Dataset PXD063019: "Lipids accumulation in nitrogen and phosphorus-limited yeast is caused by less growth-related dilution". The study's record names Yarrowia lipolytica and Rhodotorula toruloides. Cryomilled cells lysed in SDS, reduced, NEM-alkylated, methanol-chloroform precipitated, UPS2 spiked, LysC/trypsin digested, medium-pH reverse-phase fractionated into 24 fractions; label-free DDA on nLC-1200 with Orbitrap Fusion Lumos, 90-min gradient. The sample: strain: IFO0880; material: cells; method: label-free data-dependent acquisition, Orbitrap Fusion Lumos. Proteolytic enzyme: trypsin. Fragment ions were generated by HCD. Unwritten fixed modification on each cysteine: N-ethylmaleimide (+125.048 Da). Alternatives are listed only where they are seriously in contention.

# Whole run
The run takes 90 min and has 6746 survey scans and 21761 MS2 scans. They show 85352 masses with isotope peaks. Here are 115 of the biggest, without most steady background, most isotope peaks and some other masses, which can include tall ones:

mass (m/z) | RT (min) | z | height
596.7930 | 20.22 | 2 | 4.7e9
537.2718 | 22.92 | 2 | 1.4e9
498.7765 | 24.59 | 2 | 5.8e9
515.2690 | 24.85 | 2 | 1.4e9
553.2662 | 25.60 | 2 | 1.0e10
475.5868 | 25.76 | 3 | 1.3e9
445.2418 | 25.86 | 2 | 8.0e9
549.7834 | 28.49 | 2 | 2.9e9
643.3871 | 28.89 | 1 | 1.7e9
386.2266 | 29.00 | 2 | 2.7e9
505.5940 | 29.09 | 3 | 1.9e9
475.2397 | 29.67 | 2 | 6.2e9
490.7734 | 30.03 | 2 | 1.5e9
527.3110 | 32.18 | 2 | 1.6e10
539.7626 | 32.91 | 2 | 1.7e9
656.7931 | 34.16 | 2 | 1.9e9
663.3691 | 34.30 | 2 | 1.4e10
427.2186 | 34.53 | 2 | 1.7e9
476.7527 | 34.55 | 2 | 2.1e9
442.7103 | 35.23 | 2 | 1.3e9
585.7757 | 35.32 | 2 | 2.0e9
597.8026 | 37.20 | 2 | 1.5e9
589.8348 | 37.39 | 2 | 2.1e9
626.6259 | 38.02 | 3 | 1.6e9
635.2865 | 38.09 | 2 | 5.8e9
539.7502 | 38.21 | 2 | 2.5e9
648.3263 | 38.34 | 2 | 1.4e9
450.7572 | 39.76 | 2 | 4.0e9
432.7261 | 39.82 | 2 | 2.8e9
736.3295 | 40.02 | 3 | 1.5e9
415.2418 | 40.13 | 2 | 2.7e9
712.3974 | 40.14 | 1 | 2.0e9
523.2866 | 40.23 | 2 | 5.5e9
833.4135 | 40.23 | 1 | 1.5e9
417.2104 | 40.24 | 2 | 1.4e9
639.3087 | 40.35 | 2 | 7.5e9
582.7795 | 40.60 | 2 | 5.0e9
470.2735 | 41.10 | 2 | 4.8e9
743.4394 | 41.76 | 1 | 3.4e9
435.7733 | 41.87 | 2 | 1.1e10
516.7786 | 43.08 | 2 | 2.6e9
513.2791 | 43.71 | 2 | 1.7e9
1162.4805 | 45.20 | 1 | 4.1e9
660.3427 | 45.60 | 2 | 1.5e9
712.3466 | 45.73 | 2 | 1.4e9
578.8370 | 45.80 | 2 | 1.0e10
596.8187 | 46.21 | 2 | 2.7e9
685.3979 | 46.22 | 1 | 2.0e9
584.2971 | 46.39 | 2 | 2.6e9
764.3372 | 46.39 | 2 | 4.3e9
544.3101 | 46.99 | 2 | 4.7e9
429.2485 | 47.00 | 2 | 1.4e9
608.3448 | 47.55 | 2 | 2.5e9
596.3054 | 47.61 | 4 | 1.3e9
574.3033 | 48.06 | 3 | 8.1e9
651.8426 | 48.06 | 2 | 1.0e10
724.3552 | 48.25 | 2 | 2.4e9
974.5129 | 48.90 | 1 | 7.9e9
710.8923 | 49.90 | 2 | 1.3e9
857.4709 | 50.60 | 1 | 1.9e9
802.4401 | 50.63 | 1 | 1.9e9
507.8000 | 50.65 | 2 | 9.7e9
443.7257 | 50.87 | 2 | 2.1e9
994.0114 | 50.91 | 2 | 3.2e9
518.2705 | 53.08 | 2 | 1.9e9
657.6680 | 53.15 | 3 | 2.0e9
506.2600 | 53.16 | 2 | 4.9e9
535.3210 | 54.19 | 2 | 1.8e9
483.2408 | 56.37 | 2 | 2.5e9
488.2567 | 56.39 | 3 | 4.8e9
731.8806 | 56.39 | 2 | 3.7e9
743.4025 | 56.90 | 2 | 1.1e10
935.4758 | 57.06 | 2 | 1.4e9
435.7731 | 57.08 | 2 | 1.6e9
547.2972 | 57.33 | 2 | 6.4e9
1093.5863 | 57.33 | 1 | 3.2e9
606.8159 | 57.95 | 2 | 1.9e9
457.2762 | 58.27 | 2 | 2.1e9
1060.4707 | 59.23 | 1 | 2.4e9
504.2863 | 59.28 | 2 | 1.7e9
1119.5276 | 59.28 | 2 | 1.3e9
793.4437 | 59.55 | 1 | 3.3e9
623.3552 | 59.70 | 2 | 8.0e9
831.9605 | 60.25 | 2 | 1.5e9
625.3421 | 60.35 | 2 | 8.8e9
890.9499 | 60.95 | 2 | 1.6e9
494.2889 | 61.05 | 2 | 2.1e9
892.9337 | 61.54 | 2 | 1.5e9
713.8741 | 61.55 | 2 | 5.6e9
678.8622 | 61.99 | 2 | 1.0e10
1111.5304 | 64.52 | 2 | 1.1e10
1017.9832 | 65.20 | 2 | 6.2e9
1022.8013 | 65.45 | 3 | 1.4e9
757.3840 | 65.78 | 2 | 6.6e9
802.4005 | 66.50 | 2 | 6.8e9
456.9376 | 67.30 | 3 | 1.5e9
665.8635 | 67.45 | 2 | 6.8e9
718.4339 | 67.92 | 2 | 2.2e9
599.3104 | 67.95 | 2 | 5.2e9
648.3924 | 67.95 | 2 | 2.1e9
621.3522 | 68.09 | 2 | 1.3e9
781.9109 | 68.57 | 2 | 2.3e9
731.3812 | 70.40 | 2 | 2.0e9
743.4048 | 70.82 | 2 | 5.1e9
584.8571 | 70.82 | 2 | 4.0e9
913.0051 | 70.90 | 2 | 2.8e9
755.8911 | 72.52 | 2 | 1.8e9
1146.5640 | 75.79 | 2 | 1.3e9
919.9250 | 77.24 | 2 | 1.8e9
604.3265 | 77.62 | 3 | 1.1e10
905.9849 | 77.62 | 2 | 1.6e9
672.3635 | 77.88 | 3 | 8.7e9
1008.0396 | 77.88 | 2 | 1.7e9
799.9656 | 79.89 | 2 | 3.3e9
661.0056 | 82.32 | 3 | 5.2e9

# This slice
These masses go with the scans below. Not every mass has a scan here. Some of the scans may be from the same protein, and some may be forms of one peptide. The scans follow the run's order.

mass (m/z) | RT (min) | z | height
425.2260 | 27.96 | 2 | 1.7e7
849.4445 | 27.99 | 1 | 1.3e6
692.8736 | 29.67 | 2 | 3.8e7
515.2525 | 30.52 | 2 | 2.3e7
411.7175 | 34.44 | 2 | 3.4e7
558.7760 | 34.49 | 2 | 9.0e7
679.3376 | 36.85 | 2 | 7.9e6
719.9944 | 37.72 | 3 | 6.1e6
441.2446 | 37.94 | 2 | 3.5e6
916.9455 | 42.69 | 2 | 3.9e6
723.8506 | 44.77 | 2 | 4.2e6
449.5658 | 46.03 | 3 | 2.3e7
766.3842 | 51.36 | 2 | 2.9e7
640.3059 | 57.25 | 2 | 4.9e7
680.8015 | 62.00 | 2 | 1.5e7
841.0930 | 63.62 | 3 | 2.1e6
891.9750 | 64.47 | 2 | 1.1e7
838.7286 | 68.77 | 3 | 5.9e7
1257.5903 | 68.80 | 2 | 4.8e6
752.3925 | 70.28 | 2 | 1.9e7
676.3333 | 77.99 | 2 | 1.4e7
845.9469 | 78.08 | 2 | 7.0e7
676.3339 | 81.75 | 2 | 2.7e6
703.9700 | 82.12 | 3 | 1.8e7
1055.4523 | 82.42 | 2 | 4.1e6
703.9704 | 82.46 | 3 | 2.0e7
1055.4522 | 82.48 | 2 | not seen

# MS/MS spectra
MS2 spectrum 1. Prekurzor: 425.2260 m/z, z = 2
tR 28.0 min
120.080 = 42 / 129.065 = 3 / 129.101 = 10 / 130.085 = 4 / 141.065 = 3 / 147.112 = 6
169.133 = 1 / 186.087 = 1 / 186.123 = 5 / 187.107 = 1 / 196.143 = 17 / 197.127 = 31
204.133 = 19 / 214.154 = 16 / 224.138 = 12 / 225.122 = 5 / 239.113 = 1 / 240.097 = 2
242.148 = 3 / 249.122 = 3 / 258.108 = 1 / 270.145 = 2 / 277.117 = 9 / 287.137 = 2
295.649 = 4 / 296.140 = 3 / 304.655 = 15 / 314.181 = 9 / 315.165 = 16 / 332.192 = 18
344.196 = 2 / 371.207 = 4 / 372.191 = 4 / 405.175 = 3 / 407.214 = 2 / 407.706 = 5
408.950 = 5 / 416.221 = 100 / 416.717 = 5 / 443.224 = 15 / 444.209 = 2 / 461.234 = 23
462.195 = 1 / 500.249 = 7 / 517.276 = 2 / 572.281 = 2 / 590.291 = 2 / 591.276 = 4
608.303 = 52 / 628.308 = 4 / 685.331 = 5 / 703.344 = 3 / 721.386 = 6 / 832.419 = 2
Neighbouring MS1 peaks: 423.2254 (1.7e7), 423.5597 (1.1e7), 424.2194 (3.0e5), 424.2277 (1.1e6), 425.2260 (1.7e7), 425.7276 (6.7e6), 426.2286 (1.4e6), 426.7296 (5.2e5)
Peak annotations: {"147.112": "y1", "204.133": "y2", "332.192": "y3", "461.234": "y4", "608.303": "y5", "304.655": "y5++", "721.386": "y6", "242.148": "b2", "703.344": "b6", "129.101": "y1-H2O", "130.085": "y1-NH3", "186.123": "y2-H2O", "187.107": "y2-NH3", "314.181": "y3-H2O", "315.165": "y3-NH3", "443.224": "y4-H2O", "444.209": "y4-NH3", "590.291": "y5-H2O", "591.276": "y5-NH3", "295.649": "y5-H2O++", "296.140": "y5-NH3++", "224.138": "b2-H2O", "225.122": "b2-NH3", "371.207": "b3-H2O", "372.191": "b3-NH3", "500.249": "b4-H2O", "628.308": "b5-H2O", "685.331": "b6-H2O", "214.154": "a2", "416.221": "parent-H2O++", "416.717": "parent-NH3++", "186.087": "internal QG", "240.097": "internal EQ-H2O", "249.122": "internal FE-CO", "258.108": "internal EQ", "277.117": "internal FE", "405.175": "internal FEQ", "462.195": "internal FEQG", "120.080": "imm(F)"}
Shortlist: {"QLFEQGK": "secure"}
From: RHTO0S15e00144g1_1 (RHTO0S_15e00144g, A0A061BIE3)

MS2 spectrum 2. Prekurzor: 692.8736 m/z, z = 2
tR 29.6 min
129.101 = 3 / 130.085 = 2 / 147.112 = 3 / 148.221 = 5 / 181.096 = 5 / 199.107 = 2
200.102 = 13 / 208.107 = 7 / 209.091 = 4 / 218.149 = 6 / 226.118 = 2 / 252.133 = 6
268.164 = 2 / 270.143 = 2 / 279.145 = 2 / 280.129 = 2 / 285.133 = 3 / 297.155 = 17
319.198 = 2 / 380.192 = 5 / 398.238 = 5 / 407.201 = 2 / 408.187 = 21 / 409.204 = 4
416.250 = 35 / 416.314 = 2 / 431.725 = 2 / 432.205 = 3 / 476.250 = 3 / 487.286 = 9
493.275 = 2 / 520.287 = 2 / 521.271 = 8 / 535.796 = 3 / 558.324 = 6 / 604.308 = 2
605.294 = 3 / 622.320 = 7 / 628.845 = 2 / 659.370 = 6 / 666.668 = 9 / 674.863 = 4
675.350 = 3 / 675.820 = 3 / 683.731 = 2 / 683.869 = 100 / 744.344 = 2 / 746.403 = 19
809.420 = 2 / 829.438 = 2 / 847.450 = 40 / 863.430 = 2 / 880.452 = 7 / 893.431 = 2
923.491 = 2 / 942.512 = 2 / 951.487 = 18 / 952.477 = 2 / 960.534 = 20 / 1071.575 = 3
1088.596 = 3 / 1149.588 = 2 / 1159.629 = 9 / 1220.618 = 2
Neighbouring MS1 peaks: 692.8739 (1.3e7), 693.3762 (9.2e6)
Peak annotations: {"147.112": "y1", "218.149": "y2", "319.198": "y3", "416.250": "y4", "487.286": "y5", "558.324": "y6", "659.370": "y7", "746.403": "y8", "847.450": "y9", "960.534": "y10", "1088.596": "y11", "1159.629": "y12", "628.845": "y13++", "226.118": "b2", "297.155": "b3", "129.101": "y1-H2O", "130.085": "y1-NH3", "398.238": "y4-H2O", "829.438": "y9-H2O", "1071.575": "y11-NH3", "535.796": "y11-H2O++", "208.107": "b2-H2O", "209.091": "b2-NH3", "279.145": "b3-H2O", "280.129": "b3-NH3", "407.201": "b4-H2O", "408.187": "b4-NH3", "520.287": "b5-H2O", "521.271": "b5-NH3", "622.320": "b6-NH3", "809.420": "b8-H2O", "880.452": "b9-H2O", "951.487": "b10-H2O", "952.477": "b10-NH3", "1149.588": "b12-H2O", "1220.618": "b13-H2O", "683.869": "parent-H2O++", "181.096": "internal PT-H2O", "199.107": "internal PT", "200.102": "internal AQ", "252.133": "internal APT-H2O", "270.143": "internal APT"}
Shortlist: {"QPAQLTSTAAPTAK": "secure"}
From: Uncharacterized protein (AAT19DRAFT_15437, A0A2T0A790)

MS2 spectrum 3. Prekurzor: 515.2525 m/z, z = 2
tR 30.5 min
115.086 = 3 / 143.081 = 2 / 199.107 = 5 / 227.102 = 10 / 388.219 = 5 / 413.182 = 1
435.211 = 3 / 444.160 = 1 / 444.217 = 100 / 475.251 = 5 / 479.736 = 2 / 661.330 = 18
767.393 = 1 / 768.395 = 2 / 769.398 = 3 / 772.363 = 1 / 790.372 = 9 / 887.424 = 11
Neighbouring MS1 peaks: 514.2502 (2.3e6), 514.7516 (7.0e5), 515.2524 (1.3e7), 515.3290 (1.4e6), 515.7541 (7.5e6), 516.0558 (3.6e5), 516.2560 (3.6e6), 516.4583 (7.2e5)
Peak annotations: {"388.219": "y4", "475.251": "y5", "661.330": "y6", "790.372": "y7", "887.424": "y8", "444.217": "y8++", "479.736": "y9++", "143.081": "b2", "772.363": "y7-H2O", "435.211": "y8-H2O++", "115.086": "a2", "199.107": "internal PE-CO", "227.102": "internal PE", "413.182": "internal PEW"}
Shortlist: {"AAPEWSPSGK": "secure"}
From: Peptidase S9, prolyl oligopeptidase (FGENESH: predicted gene_3.39, A0A0K3CAQ3)

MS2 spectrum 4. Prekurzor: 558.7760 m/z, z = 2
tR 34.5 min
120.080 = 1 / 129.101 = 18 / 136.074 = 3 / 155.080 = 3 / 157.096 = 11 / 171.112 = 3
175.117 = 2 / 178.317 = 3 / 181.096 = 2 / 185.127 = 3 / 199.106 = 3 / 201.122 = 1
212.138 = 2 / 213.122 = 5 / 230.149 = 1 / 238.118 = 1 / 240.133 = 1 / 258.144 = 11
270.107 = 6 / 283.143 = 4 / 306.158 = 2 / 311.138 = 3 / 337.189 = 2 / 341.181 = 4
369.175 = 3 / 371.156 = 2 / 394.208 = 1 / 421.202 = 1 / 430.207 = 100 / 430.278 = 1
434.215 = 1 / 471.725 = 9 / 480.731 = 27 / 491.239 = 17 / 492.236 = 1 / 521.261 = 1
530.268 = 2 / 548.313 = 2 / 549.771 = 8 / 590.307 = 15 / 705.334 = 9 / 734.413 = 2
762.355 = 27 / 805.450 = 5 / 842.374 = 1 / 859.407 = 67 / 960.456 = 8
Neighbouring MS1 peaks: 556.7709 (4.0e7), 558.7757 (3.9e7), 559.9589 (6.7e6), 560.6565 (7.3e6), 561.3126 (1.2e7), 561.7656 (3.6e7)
Peak annotations: {"175.117": "y1", "306.158": "y2", "434.215": "y3", "491.239": "y4", "590.307": "y5", "705.334": "y6", "762.355": "y7", "859.407": "y8", "430.207": "y8++", "960.456": "y9", "480.731": "y9++", "530.268": "y10++", "157.096": "b2", "258.144": "b3", "842.374": "y8-NH3", "421.202": "y8-H2O++", "471.725": "y9-H2O++", "521.261": "y10-H2O++", "240.133": "b3-H2O", "337.189": "b4-H2O", "394.208": "b5-H2O", "129.101": "a2", "230.149": "a3", "549.771": "parent-H2O++", "155.080": "internal PG", "171.112": "internal TP-CO", "181.096": "internal TP-H2O", "199.106": "internal TP", "201.122": "internal VT", "270.107": "internal PGD", "369.175": "internal PGDV", "371.156": "internal TPGD"}
Shortlist: {"GVTPGDVGQMR": "secure"}
From: Exocyst complex component Sec8 (FGENESH: predicted gene_5.534, A0A0K3CDX6)

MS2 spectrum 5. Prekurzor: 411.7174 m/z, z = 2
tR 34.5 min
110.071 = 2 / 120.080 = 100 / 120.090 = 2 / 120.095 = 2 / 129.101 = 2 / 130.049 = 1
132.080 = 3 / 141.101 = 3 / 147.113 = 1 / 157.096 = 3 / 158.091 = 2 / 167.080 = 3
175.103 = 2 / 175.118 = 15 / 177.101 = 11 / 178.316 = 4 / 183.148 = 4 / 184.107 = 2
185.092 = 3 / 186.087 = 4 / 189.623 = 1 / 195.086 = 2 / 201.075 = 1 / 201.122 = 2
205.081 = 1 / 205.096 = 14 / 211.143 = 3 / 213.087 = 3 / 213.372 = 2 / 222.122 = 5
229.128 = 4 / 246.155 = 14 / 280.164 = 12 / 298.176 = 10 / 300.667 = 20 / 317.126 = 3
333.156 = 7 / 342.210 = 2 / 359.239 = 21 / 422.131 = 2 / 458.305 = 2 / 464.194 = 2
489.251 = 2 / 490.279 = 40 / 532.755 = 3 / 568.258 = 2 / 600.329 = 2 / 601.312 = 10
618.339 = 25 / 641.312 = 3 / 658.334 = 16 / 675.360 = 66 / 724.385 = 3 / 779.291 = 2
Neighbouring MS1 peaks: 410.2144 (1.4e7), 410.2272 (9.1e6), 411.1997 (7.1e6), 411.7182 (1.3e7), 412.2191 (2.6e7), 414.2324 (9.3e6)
Peak annotations: {"175.118": "y1", "246.155": "y2", "359.239": "y3", "490.279": "y4", "618.339": "y5", "675.360": "y6", "205.096": "b2", "333.156": "b3", "464.194": "b4", "158.091": "y1-NH3", "229.128": "y2-NH3", "342.210": "y3-NH3", "601.312": "y5-NH3", "658.334": "y6-NH3", "177.101": "a2", "186.087": "internal GQ", "317.126": "internal GQM", "120.080": "imm(F)"}
Shortlist: {"FGQMIAR": "secure"}
From: RHTO0S04e12332g1_1 (RHTO0S_04e12332g, A0A061AQV2)

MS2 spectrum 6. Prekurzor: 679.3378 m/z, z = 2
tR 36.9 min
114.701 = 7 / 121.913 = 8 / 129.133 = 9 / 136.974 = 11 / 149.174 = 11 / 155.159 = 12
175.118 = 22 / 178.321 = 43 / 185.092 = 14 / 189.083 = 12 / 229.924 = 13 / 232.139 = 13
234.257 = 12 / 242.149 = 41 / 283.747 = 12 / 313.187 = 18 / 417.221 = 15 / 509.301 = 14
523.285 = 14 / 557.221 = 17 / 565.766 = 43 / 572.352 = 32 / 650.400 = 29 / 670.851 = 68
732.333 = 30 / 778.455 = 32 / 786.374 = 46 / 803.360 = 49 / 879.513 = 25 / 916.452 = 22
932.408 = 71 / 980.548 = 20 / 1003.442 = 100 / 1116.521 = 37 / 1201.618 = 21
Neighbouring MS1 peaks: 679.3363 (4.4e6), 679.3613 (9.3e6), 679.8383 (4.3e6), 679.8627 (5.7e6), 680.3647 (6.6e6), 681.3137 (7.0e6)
Peak annotations: {"175.118": "y1", "417.221": "y3", "732.333": "y6", "803.360": "y7", "932.408": "y8", "1003.442": "y9", "1116.521": "y10", "242.149": "b3"}
Shortlist: {"GAILAEADEANQR": "secure"}
From: FGENESH: predicted gene_10.80 protein (FGENESH: predicted gene_10.80, A0A0K3CL19)

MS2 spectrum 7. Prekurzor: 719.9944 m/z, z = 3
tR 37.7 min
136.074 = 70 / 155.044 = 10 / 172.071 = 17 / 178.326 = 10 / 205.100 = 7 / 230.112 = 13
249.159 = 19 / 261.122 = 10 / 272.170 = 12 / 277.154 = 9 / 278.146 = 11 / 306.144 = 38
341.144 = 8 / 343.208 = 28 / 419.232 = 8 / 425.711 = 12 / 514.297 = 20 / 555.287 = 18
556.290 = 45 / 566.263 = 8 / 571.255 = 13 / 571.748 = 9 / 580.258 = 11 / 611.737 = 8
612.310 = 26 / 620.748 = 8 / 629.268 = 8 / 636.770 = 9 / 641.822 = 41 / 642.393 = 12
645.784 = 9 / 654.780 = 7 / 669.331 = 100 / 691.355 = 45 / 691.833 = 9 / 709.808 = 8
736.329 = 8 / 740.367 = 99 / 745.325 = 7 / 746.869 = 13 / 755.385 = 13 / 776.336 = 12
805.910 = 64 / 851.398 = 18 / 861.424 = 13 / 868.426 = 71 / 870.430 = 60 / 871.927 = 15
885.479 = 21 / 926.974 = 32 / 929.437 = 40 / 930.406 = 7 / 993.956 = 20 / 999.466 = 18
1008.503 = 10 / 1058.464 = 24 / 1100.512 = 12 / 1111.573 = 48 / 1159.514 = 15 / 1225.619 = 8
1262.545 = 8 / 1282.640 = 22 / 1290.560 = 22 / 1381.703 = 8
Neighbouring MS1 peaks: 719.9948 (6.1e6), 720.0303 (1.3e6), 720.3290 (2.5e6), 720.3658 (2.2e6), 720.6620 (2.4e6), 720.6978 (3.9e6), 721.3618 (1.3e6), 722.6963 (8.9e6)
Peak annotations: {"272.170": "y2", "343.208": "y3", "555.287": "y5", "278.146": "y5++", "612.310": "y6", "669.331": "y7", "740.367": "y8", "868.426": "y9", "999.466": "y10", "1100.512": "y11", "691.833": "y14++", "871.927": "y17++", "929.437": "y18++", "993.956": "y19++", "172.071": "b2", "629.268": "b6", "776.336": "b7", "930.406": "b9", "1058.464": "b10", "1159.514": "b11", "580.258": "b11++", "1290.560": "b12", "645.784": "b12++", "709.808": "b13++", "745.325": "b14++", "851.398": "y9-NH3", "425.711": "y9-H2O++", "155.044": "b2-NH3", "571.255": "b11-H2O++", "571.748": "b11-NH3++", "636.770": "b12-H2O++", "736.329": "b14-H2O++", "230.112": "internal QT", "341.144": "internal GPDA"}
Shortlist: {"GNEN(deam)GRFPGQTMQAGGPDAPR": "secure"}
From: Exocyst complex component Sec8 (FGENESH: predicted gene_5.534, A0A0K3CDX6)

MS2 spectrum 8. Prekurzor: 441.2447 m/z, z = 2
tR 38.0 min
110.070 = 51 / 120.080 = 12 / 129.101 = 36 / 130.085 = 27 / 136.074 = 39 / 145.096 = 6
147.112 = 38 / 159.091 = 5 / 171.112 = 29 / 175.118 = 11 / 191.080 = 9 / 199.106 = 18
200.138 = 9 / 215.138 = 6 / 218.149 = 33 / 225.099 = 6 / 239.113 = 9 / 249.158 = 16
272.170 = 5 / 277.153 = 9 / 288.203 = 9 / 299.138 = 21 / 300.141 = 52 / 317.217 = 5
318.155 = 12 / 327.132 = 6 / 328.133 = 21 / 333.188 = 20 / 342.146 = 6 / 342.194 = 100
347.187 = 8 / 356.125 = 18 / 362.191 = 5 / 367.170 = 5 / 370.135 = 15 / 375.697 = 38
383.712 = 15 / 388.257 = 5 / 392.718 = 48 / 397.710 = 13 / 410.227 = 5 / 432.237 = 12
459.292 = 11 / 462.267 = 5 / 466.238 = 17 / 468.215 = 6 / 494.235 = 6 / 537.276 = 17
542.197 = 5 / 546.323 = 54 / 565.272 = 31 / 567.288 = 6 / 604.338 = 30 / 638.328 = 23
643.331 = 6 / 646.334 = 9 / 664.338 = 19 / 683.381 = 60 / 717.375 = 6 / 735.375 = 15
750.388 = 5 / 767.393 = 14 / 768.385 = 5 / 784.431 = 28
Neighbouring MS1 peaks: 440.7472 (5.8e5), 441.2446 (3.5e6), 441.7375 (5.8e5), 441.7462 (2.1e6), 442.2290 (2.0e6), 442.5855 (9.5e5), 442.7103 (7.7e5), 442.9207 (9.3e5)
Peak annotations: {"147.112": "y1", "218.149": "y2", "317.217": "y3", "388.257": "y4", "494.235": "b4", "565.272": "b5", "664.338": "b6", "735.375": "b7", "129.101": "y1-H2O", "130.085": "y1-NH3", "200.138": "y2-H2O", "646.334": "b6-H2O", "466.238": "a4", "537.276": "a5", "432.237": "parent-H2O++", "110.070": "imm(H)"}
Shortlist: {"HLNEAVAK": "uncertain"}
From: Histone-lysine N-methyltransferase, H3 lysine-4 specific (SET1, Q6CEK8, Yarrowia lipolytica), if the peptide is right

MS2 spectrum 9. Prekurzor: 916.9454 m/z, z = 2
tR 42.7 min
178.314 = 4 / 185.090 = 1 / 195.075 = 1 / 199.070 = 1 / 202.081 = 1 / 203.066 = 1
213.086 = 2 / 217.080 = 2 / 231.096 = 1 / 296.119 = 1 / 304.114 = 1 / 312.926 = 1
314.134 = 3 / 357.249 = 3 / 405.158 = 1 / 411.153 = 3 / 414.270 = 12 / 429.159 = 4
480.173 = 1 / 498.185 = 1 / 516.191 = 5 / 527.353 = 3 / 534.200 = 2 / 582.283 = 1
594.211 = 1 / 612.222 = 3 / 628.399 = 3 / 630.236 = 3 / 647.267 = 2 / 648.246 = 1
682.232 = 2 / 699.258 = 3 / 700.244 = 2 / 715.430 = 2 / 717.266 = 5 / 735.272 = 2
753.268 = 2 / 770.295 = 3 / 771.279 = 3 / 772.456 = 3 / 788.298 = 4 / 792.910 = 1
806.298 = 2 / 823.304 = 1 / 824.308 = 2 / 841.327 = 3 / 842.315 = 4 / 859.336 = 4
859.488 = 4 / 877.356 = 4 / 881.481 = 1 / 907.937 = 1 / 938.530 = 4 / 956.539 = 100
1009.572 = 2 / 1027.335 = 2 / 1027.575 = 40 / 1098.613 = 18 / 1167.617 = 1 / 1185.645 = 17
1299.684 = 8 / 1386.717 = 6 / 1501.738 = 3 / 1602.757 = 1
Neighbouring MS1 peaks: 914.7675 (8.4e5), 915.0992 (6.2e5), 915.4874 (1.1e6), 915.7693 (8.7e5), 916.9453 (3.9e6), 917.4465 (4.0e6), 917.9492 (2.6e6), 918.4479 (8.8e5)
Peak annotations: {"357.249": "y3", "414.270": "y4", "527.353": "y5", "628.399": "y6", "715.430": "y7", "772.456": "y8", "859.488": "y9", "956.539": "y10", "1027.575": "y11", "1098.613": "y12", "1185.645": "y13", "1299.684": "y14", "1386.717": "y15", "1501.738": "y16", "231.096": "b2", "534.200": "b5", "648.246": "b6", "735.272": "b7", "877.356": "b9", "938.530": "y10-H2O", "1009.572": "y11-H2O", "213.086": "b2-H2O", "314.134": "b3-H2O", "429.159": "b4-H2O", "516.191": "b5-H2O", "630.236": "b6-H2O", "717.266": "b7-H2O", "788.298": "b8-H2O", "859.336": "b9-H2O", "907.937": "parent-H2O++", "185.090": "internal PS", "199.070": "internal TD-H2O", "202.081": "internal SN", "203.066": "internal DS", "217.080": "internal TD", "304.114": "internal TDS", "405.158": "internal TTDS"}
Shortlist: {"ETTDSNSAAPSGSTLGPLK": "secure"}
From: Exocyst complex component Sec8 (FGENESH: predicted gene_5.534, A0A0K3CDX6)

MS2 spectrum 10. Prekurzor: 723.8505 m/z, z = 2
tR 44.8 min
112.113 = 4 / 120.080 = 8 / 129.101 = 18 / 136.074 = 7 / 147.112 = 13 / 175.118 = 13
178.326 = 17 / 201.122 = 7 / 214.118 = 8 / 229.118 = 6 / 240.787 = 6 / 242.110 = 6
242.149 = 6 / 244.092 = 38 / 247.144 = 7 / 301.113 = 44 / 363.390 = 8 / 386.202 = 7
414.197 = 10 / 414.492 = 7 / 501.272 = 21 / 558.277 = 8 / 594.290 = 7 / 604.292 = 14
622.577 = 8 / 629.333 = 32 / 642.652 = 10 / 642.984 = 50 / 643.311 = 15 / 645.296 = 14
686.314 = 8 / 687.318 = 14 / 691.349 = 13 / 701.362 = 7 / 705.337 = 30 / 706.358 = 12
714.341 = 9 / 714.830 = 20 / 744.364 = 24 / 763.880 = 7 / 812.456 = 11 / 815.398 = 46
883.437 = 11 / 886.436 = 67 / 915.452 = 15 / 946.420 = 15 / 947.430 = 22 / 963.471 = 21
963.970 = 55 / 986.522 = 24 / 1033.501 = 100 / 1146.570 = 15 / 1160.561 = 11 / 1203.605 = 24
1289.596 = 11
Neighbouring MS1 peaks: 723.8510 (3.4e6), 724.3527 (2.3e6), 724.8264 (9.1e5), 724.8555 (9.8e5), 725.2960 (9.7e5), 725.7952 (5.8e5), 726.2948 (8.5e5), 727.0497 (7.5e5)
Peak annotations: {"175.118": "y1", "501.272": "y5", "629.333": "y6", "744.364": "y7", "815.398": "y8", "886.436": "y9", "1033.501": "y10", "1203.605": "y12", "244.092": "b2", "301.113": "b3", "414.197": "b4", "946.420": "b9", "686.314": "b7-NH3", "386.202": "a4", "120.080": "imm(F)"}
Shortlist: {"NEGLFAADQPAASR": "secure"}
From: RHTO0S05e01794g1_1 (RHTO0S_05e01794g, A0A061ARY2)
Probable co-eluting peptide: GVGM(ox)VSSPLATSAPR, charge 2, m/z 723.37; its peaks: b3 214.118, y8 812.456, b10 915.452, y10 986.522

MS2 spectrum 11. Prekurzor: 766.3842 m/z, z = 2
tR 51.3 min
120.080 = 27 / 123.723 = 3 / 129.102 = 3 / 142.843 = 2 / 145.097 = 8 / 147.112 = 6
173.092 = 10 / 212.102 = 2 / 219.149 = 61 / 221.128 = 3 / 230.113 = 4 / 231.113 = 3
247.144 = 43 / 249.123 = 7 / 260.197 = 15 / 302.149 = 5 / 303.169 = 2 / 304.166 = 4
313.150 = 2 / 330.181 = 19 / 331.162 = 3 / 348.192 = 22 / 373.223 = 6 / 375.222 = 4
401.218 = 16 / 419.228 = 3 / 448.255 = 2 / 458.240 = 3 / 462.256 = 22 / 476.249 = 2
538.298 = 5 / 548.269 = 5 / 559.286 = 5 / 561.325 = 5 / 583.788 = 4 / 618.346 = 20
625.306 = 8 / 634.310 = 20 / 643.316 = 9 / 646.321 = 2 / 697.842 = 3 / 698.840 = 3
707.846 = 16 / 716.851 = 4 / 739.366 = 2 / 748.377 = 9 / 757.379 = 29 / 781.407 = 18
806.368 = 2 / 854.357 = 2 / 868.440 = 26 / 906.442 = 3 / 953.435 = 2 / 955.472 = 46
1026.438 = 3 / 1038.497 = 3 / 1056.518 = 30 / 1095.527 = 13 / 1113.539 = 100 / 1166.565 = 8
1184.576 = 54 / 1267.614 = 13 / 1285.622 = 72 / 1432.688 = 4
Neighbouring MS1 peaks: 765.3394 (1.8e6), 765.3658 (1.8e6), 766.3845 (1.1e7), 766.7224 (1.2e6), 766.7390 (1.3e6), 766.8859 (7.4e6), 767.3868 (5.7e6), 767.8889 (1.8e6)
Peak annotations: {"147.112": "y1", "260.197": "y2", "375.222": "y3", "462.256": "y4", "561.325": "y5", "618.346": "y6", "781.407": "y7", "868.440": "y8", "955.472": "y9", "1056.518": "y10", "1113.539": "y11", "1184.576": "y12", "1285.622": "y13", "643.316": "y13++", "1432.688": "y14", "716.851": "y14++", "247.144": "b2", "348.192": "b3", "419.228": "b4", "476.249": "b5", "129.102": "y1-H2O", "1095.527": "y11-H2O", "548.269": "y11-H2O++", "1166.565": "y12-H2O", "583.788": "y12-H2O++", "1267.614": "y13-H2O", "634.310": "y13-H2O++", "707.846": "y14-H2O++", "330.181": "b3-H2O", "401.218": "b4-H2O", "458.240": "b5-H2O", "559.286": "b6-H2O", "646.321": "b7-H2O", "953.435": "b10-H2O", "219.149": "a2", "448.255": "a5", "757.379": "parent-H2O++", "145.097": "internal TA-CO", "173.092": "internal TA", "212.102": "internal TAG-H2O", "221.128": "internal FT-CO", "230.113": "internal TAG", "231.113": "internal FT-H2O", "249.123": "internal FT", "331.162": "internal TAGT", "120.080": "imm(F)"}
Shortlist: {"VFTAGTSSYGVSDLK": "secure"}
From: Peptidase S9, prolyl oligopeptidase (FGENESH: predicted gene_3.39, A0A0K3CAQ3)

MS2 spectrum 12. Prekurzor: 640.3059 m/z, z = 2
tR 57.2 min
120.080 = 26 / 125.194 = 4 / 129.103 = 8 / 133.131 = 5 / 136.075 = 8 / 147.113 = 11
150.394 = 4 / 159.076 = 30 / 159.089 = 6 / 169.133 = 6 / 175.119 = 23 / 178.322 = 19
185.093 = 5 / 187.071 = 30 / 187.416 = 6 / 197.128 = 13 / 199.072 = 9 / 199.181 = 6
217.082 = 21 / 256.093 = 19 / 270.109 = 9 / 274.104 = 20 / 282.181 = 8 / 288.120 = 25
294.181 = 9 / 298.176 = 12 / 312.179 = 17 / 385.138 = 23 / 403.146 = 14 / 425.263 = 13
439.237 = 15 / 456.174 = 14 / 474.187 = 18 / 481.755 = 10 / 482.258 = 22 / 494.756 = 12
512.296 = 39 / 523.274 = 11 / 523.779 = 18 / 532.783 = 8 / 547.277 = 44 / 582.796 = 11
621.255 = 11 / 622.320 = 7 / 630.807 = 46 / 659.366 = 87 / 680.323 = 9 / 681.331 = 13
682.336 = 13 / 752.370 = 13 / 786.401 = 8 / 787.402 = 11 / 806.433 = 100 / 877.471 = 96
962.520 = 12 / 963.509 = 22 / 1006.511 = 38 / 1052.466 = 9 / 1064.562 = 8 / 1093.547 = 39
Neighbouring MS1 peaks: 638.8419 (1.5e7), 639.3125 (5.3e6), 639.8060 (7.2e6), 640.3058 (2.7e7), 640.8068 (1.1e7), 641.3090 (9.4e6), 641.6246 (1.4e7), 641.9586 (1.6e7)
Peak annotations: {"175.119": "y1", "312.179": "y2", "425.263": "y3", "512.296": "y4", "659.366": "y5", "806.433": "y6", "877.471": "y7", "439.237": "y7++", "1006.511": "y8", "1093.547": "y9", "547.277": "y9++", "582.796": "y10++", "187.071": "b2", "274.104": "b3", "403.146": "b4", "474.187": "b5", "621.255": "b6", "494.756": "y8-H2O++", "256.093": "b3-H2O", "385.138": "b4-H2O", "456.174": "b5-H2O", "159.076": "a2", "199.072": "internal SE-H2O", "217.082": "internal SE", "270.109": "internal ASE-H2O", "288.120": "internal ASE", "120.080": "imm(F)"}
Shortlist: {"DASEAFFSLHR": "secure"}
From: RHTO0S04e12332g1_1 (RHTO0S_04e12332g, A0A061AQV2)

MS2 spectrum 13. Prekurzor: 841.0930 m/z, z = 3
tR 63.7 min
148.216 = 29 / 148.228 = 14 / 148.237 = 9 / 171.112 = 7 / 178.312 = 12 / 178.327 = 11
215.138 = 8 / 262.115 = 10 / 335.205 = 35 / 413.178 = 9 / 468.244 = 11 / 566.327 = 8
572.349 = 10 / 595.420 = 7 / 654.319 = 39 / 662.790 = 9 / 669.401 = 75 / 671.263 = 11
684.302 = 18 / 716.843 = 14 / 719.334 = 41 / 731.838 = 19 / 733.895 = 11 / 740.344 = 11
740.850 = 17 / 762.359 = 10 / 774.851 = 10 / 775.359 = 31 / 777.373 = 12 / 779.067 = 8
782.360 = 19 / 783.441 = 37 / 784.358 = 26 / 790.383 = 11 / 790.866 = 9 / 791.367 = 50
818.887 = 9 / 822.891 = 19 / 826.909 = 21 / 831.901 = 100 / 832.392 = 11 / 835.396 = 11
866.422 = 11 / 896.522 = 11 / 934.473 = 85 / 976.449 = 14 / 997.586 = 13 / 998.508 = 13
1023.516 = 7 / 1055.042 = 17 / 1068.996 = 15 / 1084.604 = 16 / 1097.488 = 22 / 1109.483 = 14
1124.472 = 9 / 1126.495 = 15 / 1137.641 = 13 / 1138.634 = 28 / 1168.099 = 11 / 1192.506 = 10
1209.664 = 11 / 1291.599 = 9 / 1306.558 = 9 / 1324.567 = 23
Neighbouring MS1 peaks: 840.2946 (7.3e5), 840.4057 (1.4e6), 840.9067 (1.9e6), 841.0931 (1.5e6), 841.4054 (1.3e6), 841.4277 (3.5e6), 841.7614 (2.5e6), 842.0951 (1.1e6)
Peak annotations: {"572.349": "y5", "669.401": "y6", "335.205": "y6++", "783.441": "y7", "896.522": "y8", "997.586": "y9", "1084.604": "y10", "934.473": "y18++", "998.508": "y19++", "1055.042": "y20++", "1168.099": "y22++", "779.067": "y22+++", "413.178": "b3", "654.319": "b5", "1109.483": "b10", "1324.567": "b12", "1192.506": "b11-H2O", "1306.558": "b12-H2O", "468.244": "internal PELQ"}
Shortlist: {"WPELQPDGGETNLSTLNPPATRK": "secure"}
From: BY PROTMAP: gi|342319129|gb|EGU11080.1| Aldo-keto reductase [Rhodotorula glutinis ATCC 204091] (FGENESH: predicted gene_3.47, A0A0K3CB18)

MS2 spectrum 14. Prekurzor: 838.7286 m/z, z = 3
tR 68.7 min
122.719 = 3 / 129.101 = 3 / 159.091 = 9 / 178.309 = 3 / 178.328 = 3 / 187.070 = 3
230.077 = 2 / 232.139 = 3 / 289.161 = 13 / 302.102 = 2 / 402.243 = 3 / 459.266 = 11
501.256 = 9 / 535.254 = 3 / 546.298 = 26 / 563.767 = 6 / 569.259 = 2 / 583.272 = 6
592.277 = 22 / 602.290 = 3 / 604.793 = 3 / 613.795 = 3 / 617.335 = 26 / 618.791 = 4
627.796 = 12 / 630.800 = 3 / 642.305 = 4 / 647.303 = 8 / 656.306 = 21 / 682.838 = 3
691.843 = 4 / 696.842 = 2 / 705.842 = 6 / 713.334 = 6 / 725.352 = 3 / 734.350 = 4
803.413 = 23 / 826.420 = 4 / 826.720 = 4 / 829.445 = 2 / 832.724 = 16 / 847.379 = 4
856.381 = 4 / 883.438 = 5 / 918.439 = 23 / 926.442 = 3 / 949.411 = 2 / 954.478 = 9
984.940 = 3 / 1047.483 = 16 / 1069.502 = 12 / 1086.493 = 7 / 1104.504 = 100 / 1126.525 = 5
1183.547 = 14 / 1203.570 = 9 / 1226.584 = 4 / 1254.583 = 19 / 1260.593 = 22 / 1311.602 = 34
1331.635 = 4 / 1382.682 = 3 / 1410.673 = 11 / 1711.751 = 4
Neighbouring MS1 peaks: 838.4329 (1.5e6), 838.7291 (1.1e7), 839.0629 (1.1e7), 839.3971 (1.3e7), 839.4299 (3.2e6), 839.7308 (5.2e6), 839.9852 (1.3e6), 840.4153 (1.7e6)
Peak annotations: {"232.139": "y2", "289.161": "y3", "402.243": "y4", "459.266": "y5", "546.298": "y6", "617.335": "y7", "803.413": "y8", "918.439": "y9", "1047.483": "y10", "1104.504": "y11", "1203.570": "y12", "602.290": "y12++", "1260.593": "y13", "630.800": "y13++", "1331.635": "y14", "501.256": "b4", "713.334": "b6", "826.420": "b7", "883.438": "b8", "954.478": "b9", "1069.502": "b10", "535.254": "b10++", "1126.525": "b11", "563.767": "b11++", "1183.547": "b12", "592.277": "b12++", "1254.583": "b13", "627.796": "b13++", "1311.602": "b14", "656.306": "b14++", "1410.673": "b15", "705.842": "b15++", "734.350": "b16++", "1711.751": "b18", "856.381": "b18++", "984.940": "b20++", "1086.493": "y11-H2O", "583.272": "b12-H2O++", "618.791": "b13-H2O++", "647.303": "b14-H2O++", "725.352": "b16-H2O++", "847.379": "b18-H2O++", "1226.584": "a13", "1382.682": "a15", "832.724": "parent-H2O+++", "187.070": "internal AD", "230.077": "internal DGG", "569.259": "internal PDLGAD", "159.091": "imm(W)"}
Shortlist: {"ASWRPDLGADGGAGVGEDWASGLGGR": "secure"}
From: Translation initiation factor eIF2B subunit gamma (FGENESH: predicted gene_3.120, A0A0K3CAC8)

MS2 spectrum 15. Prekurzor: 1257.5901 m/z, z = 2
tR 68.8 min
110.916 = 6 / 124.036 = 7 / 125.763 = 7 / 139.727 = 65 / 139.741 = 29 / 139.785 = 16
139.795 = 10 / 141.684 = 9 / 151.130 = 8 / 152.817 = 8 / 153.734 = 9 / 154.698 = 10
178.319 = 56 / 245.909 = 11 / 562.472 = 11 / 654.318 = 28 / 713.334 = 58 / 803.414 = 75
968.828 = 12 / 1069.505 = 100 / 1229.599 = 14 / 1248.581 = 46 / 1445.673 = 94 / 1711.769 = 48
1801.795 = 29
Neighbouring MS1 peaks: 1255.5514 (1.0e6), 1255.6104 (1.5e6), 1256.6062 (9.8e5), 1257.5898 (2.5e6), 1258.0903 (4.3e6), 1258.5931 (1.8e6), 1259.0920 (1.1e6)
The same neutral mass as scan 14, at another charge and at about the same time. Recurring here: scan 14's b6, b10, b18 and y8.
Peak annotations: {"803.414": "y8", "1445.673": "y16", "713.334": "b6", "1069.505": "b10", "1711.769": "b18", "1248.581": "parent-H2O++"}
Shortlist: {"ASWRPDLGADGGAGVGEDWASGLGGR": "uncertain"}
From: Translation initiation factor eIF2B subunit gamma (FGENESH: predicted gene_3.120, A0A0K3CAC8), if the peptide is right

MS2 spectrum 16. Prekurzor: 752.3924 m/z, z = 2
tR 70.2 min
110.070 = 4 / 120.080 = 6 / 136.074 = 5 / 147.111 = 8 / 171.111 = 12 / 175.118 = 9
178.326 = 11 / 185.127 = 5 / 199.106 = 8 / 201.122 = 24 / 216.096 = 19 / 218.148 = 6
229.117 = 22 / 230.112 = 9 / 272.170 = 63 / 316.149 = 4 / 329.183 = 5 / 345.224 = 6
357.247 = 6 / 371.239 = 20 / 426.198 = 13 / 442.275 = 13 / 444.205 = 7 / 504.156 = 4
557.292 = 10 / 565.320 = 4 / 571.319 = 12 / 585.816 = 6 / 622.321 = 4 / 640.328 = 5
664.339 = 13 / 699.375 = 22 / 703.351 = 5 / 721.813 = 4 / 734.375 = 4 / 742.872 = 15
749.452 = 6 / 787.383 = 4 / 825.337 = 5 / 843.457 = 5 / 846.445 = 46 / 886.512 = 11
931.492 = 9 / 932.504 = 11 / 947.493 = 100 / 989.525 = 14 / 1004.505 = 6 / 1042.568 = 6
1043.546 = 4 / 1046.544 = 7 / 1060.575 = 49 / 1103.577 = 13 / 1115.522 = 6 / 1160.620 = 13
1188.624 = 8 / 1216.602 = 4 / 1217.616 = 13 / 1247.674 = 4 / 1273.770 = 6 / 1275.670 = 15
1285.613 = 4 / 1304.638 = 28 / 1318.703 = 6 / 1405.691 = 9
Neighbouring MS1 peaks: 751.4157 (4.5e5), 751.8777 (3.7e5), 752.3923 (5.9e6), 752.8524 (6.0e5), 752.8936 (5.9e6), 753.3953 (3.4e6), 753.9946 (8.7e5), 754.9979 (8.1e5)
Peak annotations: {"175.118": "y1", "272.170": "y2", "371.239": "y3", "442.275": "y4", "571.319": "y5", "699.375": "y6", "846.445": "y7", "947.493": "y8", "1060.575": "y9", "1188.624": "y10", "1275.670": "y11", "229.117": "b2", "316.149": "b3", "444.205": "b4", "557.292": "b5", "1042.568": "y9-H2O", "1043.546": "y9-NH3", "585.816": "y10-H2O++", "426.198": "b4-H2O", "640.328": "b6-H2O", "1115.522": "b10-H2O", "201.122": "a2", "171.111": "internal AV", "216.096": "internal SQ", "329.183": "internal LSQ", "120.080": "imm(F)"}
Shortlist: {"DLSQLTFQEAVPR": "secure"}
From: BY PROTMAP: gi|342319129|gb|EGU11080.1| Aldo-keto reductase [Rhodotorula glutinis ATCC 204091] (FGENESH: predicted gene_3.47, A0A0K3CB18)

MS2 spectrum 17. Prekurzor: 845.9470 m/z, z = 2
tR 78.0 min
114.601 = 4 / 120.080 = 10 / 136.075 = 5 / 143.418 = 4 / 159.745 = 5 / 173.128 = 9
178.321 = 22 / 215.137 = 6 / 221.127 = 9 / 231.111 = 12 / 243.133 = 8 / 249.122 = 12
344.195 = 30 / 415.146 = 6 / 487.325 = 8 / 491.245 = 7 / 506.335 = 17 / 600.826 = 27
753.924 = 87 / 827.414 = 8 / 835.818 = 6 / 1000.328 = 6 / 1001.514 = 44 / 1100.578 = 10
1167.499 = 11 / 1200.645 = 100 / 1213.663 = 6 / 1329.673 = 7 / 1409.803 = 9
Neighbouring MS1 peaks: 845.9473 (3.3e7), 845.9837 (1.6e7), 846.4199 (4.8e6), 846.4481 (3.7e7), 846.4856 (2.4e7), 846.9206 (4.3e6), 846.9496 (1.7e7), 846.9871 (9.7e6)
Peak annotations: {"487.325": "y4", "1200.645": "y11", "600.826": "y11++", "1329.673": "y12", "249.122": "b2", "491.245": "b4", "231.111": "b2-H2O", "344.195": "b3-H2O", "221.127": "a2", "215.137": "internal TL", "243.133": "internal LE", "415.146": "internal PSDD", "120.080": "imm(F)"}
Shortlist: {"FTLEPSDDISVLVQK": "probable"}
From: Nuclear protein localization protein 4 (FGENESH: predicted gene_5.333, A0A0K3CED4)

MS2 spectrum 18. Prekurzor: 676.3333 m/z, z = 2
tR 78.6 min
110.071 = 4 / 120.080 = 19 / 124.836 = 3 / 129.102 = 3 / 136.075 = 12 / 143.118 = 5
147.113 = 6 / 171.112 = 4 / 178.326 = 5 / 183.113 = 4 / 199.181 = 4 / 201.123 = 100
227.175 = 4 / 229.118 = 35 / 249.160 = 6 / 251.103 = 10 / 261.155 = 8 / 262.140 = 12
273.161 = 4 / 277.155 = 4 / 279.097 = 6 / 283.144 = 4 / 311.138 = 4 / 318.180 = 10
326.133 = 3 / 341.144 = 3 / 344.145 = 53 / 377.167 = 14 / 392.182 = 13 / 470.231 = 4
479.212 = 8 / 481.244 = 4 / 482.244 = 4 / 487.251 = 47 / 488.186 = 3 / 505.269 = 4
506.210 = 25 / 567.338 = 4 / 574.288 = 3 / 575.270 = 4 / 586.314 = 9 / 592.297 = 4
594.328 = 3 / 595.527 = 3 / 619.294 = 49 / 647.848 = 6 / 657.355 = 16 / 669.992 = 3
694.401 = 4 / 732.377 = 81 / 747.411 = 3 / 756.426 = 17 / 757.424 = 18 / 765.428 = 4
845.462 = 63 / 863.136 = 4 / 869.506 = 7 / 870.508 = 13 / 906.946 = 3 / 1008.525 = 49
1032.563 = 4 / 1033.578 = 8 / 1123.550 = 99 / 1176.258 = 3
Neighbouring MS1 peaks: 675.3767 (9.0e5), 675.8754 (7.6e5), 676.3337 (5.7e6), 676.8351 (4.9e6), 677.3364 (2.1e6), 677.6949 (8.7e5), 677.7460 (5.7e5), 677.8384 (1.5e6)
Peak annotations: {"147.113": "y1", "262.140": "y2", "377.167": "y3", "506.210": "y4", "619.294": "y5", "732.377": "y6", "845.462": "y7", "1008.525": "y8", "1123.550": "y9", "229.118": "b2", "344.145": "b3", "129.102": "y1-H2O", "326.133": "b3-H2O", "201.123": "a2", "199.181": "internal LL-CO", "227.175": "internal LL", "249.160": "internal YL-CO", "251.103": "internal DY-CO", "277.155": "internal YL", "279.097": "internal DY", "392.182": "internal LDY", "505.269": "internal LDYL", "136.075": "imm(Y)"}
Shortlist: {"DLDYLLLEDDK": "secure"}
From: RHTO0S01e15654g1_1 (RHTO0S_01e15654g, A0A061AF13)

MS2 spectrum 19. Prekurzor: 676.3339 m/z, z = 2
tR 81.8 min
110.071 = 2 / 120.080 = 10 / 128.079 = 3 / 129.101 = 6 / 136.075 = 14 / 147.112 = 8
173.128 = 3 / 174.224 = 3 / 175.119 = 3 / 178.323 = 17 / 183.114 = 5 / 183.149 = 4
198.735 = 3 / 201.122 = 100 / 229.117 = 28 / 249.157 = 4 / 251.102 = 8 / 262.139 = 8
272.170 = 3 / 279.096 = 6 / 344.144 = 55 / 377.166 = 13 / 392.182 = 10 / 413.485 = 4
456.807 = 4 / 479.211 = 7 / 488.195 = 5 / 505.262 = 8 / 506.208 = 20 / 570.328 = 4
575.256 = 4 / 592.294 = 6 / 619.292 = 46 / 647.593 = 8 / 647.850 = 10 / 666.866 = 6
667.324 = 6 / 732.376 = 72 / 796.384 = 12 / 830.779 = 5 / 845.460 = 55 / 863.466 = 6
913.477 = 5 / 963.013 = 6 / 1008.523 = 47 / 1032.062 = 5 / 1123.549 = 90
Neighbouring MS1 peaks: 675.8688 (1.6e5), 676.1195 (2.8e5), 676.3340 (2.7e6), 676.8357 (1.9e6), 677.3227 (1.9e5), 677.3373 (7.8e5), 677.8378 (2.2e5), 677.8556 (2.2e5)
The same precursor as scan 18, but 3 min later. The peaks in common include scan 18's y2, y3, y4, y5, y6, y7, y8 and y9.
Peak annotations: {"147.112": "y1", "262.139": "y2", "377.166": "y3", "506.208": "y4", "619.292": "y5", "732.376": "y6", "845.460": "y7", "1008.523": "y8", "1123.549": "y9", "229.117": "b2", "344.144": "b3", "129.101": "y1-H2O", "488.195": "y4-H2O", "201.122": "a2", "667.324": "parent-H2O++", "251.102": "internal DY-CO", "279.096": "internal DY", "392.182": "internal LDY", "505.262": "internal LDYL", "136.075": "imm(Y)"}
Shortlist: {"DLDYLLLEDDK": "secure"}
From: RHTO0S01e15654g1_1 (RHTO0S_01e15654g, A0A061AF13)

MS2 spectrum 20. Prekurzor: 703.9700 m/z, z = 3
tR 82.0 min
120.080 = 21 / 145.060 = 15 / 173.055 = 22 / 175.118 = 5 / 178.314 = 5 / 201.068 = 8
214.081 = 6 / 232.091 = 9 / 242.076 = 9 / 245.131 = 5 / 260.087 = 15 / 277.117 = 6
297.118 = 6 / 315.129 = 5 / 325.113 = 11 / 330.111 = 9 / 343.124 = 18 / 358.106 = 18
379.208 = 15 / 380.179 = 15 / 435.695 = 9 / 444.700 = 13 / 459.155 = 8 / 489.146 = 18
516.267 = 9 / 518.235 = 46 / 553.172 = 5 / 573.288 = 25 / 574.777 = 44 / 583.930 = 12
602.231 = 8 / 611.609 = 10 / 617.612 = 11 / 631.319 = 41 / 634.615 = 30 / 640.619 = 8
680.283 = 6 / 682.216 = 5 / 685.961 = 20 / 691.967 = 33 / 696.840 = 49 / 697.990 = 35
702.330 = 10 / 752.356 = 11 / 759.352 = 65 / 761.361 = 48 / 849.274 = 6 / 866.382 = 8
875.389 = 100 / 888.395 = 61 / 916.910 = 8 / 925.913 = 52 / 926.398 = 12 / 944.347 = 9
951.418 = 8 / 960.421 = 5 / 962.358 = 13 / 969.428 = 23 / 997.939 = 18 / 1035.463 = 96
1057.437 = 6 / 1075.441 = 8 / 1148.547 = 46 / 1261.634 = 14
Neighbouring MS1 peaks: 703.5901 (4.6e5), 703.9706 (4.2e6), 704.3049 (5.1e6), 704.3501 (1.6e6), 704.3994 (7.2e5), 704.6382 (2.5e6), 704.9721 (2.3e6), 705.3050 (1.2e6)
Peak annotations: {"175.118": "y1", "379.208": "y3", "516.267": "y4", "573.288": "y5", "702.330": "y6", "759.352": "y7", "380.179": "y7++", "888.395": "y8", "444.700": "y8++", "1035.463": "y9", "518.235": "y9++", "1148.547": "y10", "574.777": "y10++", "1261.634": "y11", "631.319": "y11++", "696.840": "y12++", "761.361": "y13++", "875.389": "y14++", "925.913": "y15++", "617.612": "y15+++", "969.428": "y16++", "997.939": "y17++", "173.055": "b2", "260.087": "b3", "849.274": "b7", "962.358": "b8", "1075.441": "b9", "435.695": "y8-H2O++", "752.356": "y13-H2O++", "866.382": "y14-H2O++", "916.910": "y15-H2O++", "960.421": "y16-H2O++", "242.076": "b3-H2O", "343.124": "b4-H2O", "944.347": "b8-H2O", "1057.437": "b9-H2O", "145.060": "a2", "232.091": "a3", "245.131": "internal ML", "277.117": "internal FE", "330.111": "internal TC", "358.106": "internal CE", "459.155": "internal TCE", "489.146": "internal CEM", "602.231": "internal CEML", "120.080": "imm(F)"}
Shortlist: {"N(deam)GSTCEMLLFEGEGHGFR": "probable", "N(deam)GSTCEMILFEGEGHGFR": "outside chance"}
From: Peptidase S9, prolyl oligopeptidase (FGENESH: predicted gene_3.39, A0A0K3CAQ3)

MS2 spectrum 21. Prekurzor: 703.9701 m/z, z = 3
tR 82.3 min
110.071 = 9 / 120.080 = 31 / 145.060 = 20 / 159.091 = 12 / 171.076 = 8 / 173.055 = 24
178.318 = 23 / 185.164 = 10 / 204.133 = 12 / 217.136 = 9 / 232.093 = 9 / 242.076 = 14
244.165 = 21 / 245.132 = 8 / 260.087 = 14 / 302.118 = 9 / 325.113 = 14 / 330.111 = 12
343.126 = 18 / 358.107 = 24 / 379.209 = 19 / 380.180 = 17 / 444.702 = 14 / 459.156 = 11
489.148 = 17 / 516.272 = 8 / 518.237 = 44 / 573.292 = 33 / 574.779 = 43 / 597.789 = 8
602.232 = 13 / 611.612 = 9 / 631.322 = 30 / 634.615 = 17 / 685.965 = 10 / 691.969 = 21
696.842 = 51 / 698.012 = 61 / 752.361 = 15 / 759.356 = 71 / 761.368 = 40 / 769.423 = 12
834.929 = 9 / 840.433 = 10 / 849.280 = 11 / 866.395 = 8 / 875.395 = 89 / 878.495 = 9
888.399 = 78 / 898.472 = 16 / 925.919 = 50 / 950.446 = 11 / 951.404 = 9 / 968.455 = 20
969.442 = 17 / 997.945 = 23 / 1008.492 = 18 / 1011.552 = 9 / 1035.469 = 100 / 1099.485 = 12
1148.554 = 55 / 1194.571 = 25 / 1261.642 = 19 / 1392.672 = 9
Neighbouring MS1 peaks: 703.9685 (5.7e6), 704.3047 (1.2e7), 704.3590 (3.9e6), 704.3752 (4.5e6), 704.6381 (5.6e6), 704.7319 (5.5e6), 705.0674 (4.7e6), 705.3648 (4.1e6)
The same precursor as scan 20 and at about the same time. The peaks in common include scan 20's y11, y11++, y12++, y13++, y14++, y15++, y16++ and y17++.
Peak annotations: {"379.209": "y3", "516.272": "y4", "573.292": "y5", "759.356": "y7", "380.180": "y7++", "888.399": "y8", "444.702": "y8++", "1035.469": "y9", "518.237": "y9++", "1148.554": "y10", "574.779": "y10++", "1261.642": "y11", "631.322": "y11++", "1392.672": "y12", "696.842": "y12++", "761.368": "y13++", "875.395": "y14++", "925.919": "y15++", "969.442": "y16++", "997.945": "y17++", "173.055": "b2", "260.087": "b3", "849.280": "b7", "752.361": "y13-H2O++", "866.395": "y14-H2O++", "242.076": "b3-H2O", "343.126": "b4-H2O", "145.060": "a2", "232.093": "a3", "217.136": "internal ML-CO", "245.132": "internal ML", "302.118": "internal TC-CO", "330.111": "internal TC", "358.107": "internal CE", "459.156": "internal TCE", "489.148": "internal CEM", "602.232": "internal CEML", "110.071": "imm(H)", "120.080": "imm(F)"}
Shortlist: {"N(deam)GSTCEMLLFEGEGHGFR": "probable", "N(deam)GSTCEMILFEGEGHGFR": "outside chance"}
From: Peptidase S9, prolyl oligopeptidase (FGENESH: predicted gene_3.39, A0A0K3CAQ3)

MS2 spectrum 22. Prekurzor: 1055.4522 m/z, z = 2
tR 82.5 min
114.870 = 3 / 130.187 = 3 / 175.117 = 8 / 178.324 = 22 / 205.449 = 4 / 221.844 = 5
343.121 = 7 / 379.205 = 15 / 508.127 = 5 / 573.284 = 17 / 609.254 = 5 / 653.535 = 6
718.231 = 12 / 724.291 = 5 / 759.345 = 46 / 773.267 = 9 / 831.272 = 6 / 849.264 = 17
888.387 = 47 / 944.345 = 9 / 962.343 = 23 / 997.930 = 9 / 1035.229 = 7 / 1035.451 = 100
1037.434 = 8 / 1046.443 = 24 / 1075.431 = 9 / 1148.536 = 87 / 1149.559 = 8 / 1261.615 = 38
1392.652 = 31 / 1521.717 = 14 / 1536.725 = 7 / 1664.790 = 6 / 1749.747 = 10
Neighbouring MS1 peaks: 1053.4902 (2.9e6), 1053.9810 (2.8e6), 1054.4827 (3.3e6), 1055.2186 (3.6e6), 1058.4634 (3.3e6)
Same neutral mass as scan 21, at another charge and at about the same time. The peaks in common include that scan's y5, y7, y8, y9, y10, y11, y12 and y17++.
Peak annotations: {"175.117": "y1", "379.205": "y3", "573.284": "y5", "759.345": "y7", "888.387": "y8", "1035.451": "y9", "1148.536": "y10", "1261.615": "y11", "1392.652": "y12", "1521.717": "y13", "1749.747": "y14", "997.930": "y17++", "718.231": "b6", "849.264": "b7", "962.343": "b8", "1075.431": "b9", "343.121": "b4-H2O", "944.345": "b8-H2O", "1046.443": "parent-H2O++"}
Shortlist: {"N(deam)GSTCEMLLFEGEGHGFR": "probable", "N(deam)GSTCEMILFEGEGHGFR": "outside chance"}
From: Peptidase S9, prolyl oligopeptidase (FGENESH: predicted gene_3.39, A0A0K3CAQ3)

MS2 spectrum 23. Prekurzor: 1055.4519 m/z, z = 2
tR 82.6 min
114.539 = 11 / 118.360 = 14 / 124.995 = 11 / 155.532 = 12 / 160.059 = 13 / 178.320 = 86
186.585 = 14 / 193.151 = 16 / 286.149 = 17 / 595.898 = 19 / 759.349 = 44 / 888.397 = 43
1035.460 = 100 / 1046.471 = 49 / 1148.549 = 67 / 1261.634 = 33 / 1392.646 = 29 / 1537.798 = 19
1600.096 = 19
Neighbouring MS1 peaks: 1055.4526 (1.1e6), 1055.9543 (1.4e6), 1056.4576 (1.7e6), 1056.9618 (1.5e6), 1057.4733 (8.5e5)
Peak annotations: {"759.349": "y7", "888.397": "y8", "1035.460": "y9", "1148.549": "y10", "1261.634": "y11"}
Shortlist: {"N(deam)GSTCEMILFEGEGHGFR": "probable"}
From: Peptidase S9, prolyl oligopeptidase (FGENESH: predicted gene_3.39, A0A0K3CAQ3)

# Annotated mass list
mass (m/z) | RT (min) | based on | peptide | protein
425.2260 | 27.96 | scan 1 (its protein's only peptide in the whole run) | QLFEQGK | RHTO0S15e00144g1_1 (A0A061BIE3) (rests on one peptide)
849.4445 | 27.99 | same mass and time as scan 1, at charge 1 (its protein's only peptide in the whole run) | QLFEQGK | RHTO0S15e00144g1_1 (A0A061BIE3) (rests on one peptide)
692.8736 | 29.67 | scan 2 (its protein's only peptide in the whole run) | QPAQLTSTAAPTAK | Uncharacterized protein (A0A2T0A790) (rests on one peptide)
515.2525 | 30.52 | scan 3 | AAPEWSPSGK | Peptidase S9, prolyl oligopeptidase (A0A0K3CAQ3)
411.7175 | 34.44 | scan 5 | FGQMIAR | RHTO0S04e12332g1_1 (A0A061AQV2)
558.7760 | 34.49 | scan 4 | GVTPGDVGQMR | Exocyst complex component Sec8 (A0A0K3CDX6)
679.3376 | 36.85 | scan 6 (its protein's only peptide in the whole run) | GAILAEADEANQR | FGENESH: predicted gene_10.80 protein (A0A0K3CL19) (rests on one peptide)
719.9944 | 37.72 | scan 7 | GNEN(deam)GRFPGQTMQAGGPDAPR | Exocyst complex component Sec8 (A0A0K3CDX6)
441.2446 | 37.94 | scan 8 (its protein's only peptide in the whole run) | HLNEAVAK (only a guess) | SET1, if the peptide is right (rests on one peptide)
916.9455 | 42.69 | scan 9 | ETTDSNSAAPSGSTLGPLK | Exocyst complex component Sec8 (A0A0K3CDX6)
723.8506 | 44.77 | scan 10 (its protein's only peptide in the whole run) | NEGLFAADQPAASR | RHTO0S05e01794g1_1 (A0A061ARY2) (rests on one peptide)
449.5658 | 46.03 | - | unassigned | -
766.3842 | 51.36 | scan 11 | VFTAGTSSYGVSDLK | Peptidase S9, prolyl oligopeptidase (A0A0K3CAQ3)
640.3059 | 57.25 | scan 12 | DASEAFFSLHR | RHTO0S04e12332g1_1 (A0A061AQV2)
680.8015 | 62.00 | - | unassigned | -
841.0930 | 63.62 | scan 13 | WPELQPDGGETNLSTLNPPATRK | BY PROTMAP: gi|342319129|gb|EGU11080.1| Aldo-keto reductase [Rhodotorula glutinis ATCC 204091] (A0A0K3CB18)
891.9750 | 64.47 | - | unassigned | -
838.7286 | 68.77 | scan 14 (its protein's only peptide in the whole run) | ASWRPDLGADGGAGVGEDWASGLGGR | Translation initiation factor eIF2B subunit gamma (A0A0K3CAC8) (rests on one peptide)
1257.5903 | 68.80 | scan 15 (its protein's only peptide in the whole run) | ASWRPDLGADGGAGVGEDWASGLGGR (uncertain) | Translation initiation factor eIF2B subunit gamma (A0A0K3CAC8), if the peptide is right (rests on one peptide)
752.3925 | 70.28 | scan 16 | DLSQLTFQEAVPR | BY PROTMAP: gi|342319129|gb|EGU11080.1| Aldo-keto reductase [Rhodotorula glutinis ATCC 204091] (A0A0K3CB18)
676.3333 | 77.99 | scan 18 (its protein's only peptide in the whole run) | DLDYLLLEDDK | RHTO0S01e15654g1_1 (A0A061AF13) (rests on one peptide)
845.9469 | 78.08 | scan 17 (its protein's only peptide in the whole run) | FTLEPSDDISVLVQK | Nuclear protein localization protein 4 (A0A0K3CED4) (rests on one peptide)
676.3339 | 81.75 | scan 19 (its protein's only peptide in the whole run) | DLDYLLLEDDK | RHTO0S01e15654g1_1 (A0A061AF13) (rests on one peptide)
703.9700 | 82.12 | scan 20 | N(deam)GSTCEMLLFEGEGHGFR | Peptidase S9, prolyl oligopeptidase (A0A0K3CAQ3)
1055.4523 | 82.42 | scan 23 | N(deam)GSTCEMILFEGEGHGFR | Peptidase S9, prolyl oligopeptidase (A0A0K3CAQ3)
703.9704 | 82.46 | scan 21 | N(deam)GSTCEMLLFEGEGHGFR | Peptidase S9, prolyl oligopeptidase (A0A0K3CAQ3)
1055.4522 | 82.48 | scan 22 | N(deam)GSTCEMLLFEGEGHGFR | Peptidase S9, prolyl oligopeptidase (A0A0K3CAQ3)

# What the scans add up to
- Scans 3, 11, 20, 21, 22 and 23: 4 peptides of Peptidase S9, prolyl oligopeptidase (FGENESH: predicted gene_3.39, A0A0K3CAQ3). These scans cover residues 187-196, 539-553 and 611-628 of its 654 residues.
- Scans 4, 7 and 9: 3 peptides of Exocyst complex component Sec8 (FGENESH: predicted gene_5.534, A0A0K3CDX6). These scans cover residues 62-82, 1075-1093 and 1113-1123 of its 1472 residues.
- Scans 5 and 12: 2 peptides of RHTO0S04e12332g1_1 (RHTO0S_04e12332g, A0A061AQV2). These scans cover residues 54-64 and 410-416 of its 520 residues.
- Scans 13 and 16: 2 peptides of BY PROTMAP: gi|342319129|gb|EGU11080.1| Aldo-keto reductase [Rhodotorula glutinis ATCC 204091] (FGENESH: predicted gene_3.47, A0A0K3CB18). These scans cover residues 83-95 and 1596-1618 of its 1800 residues.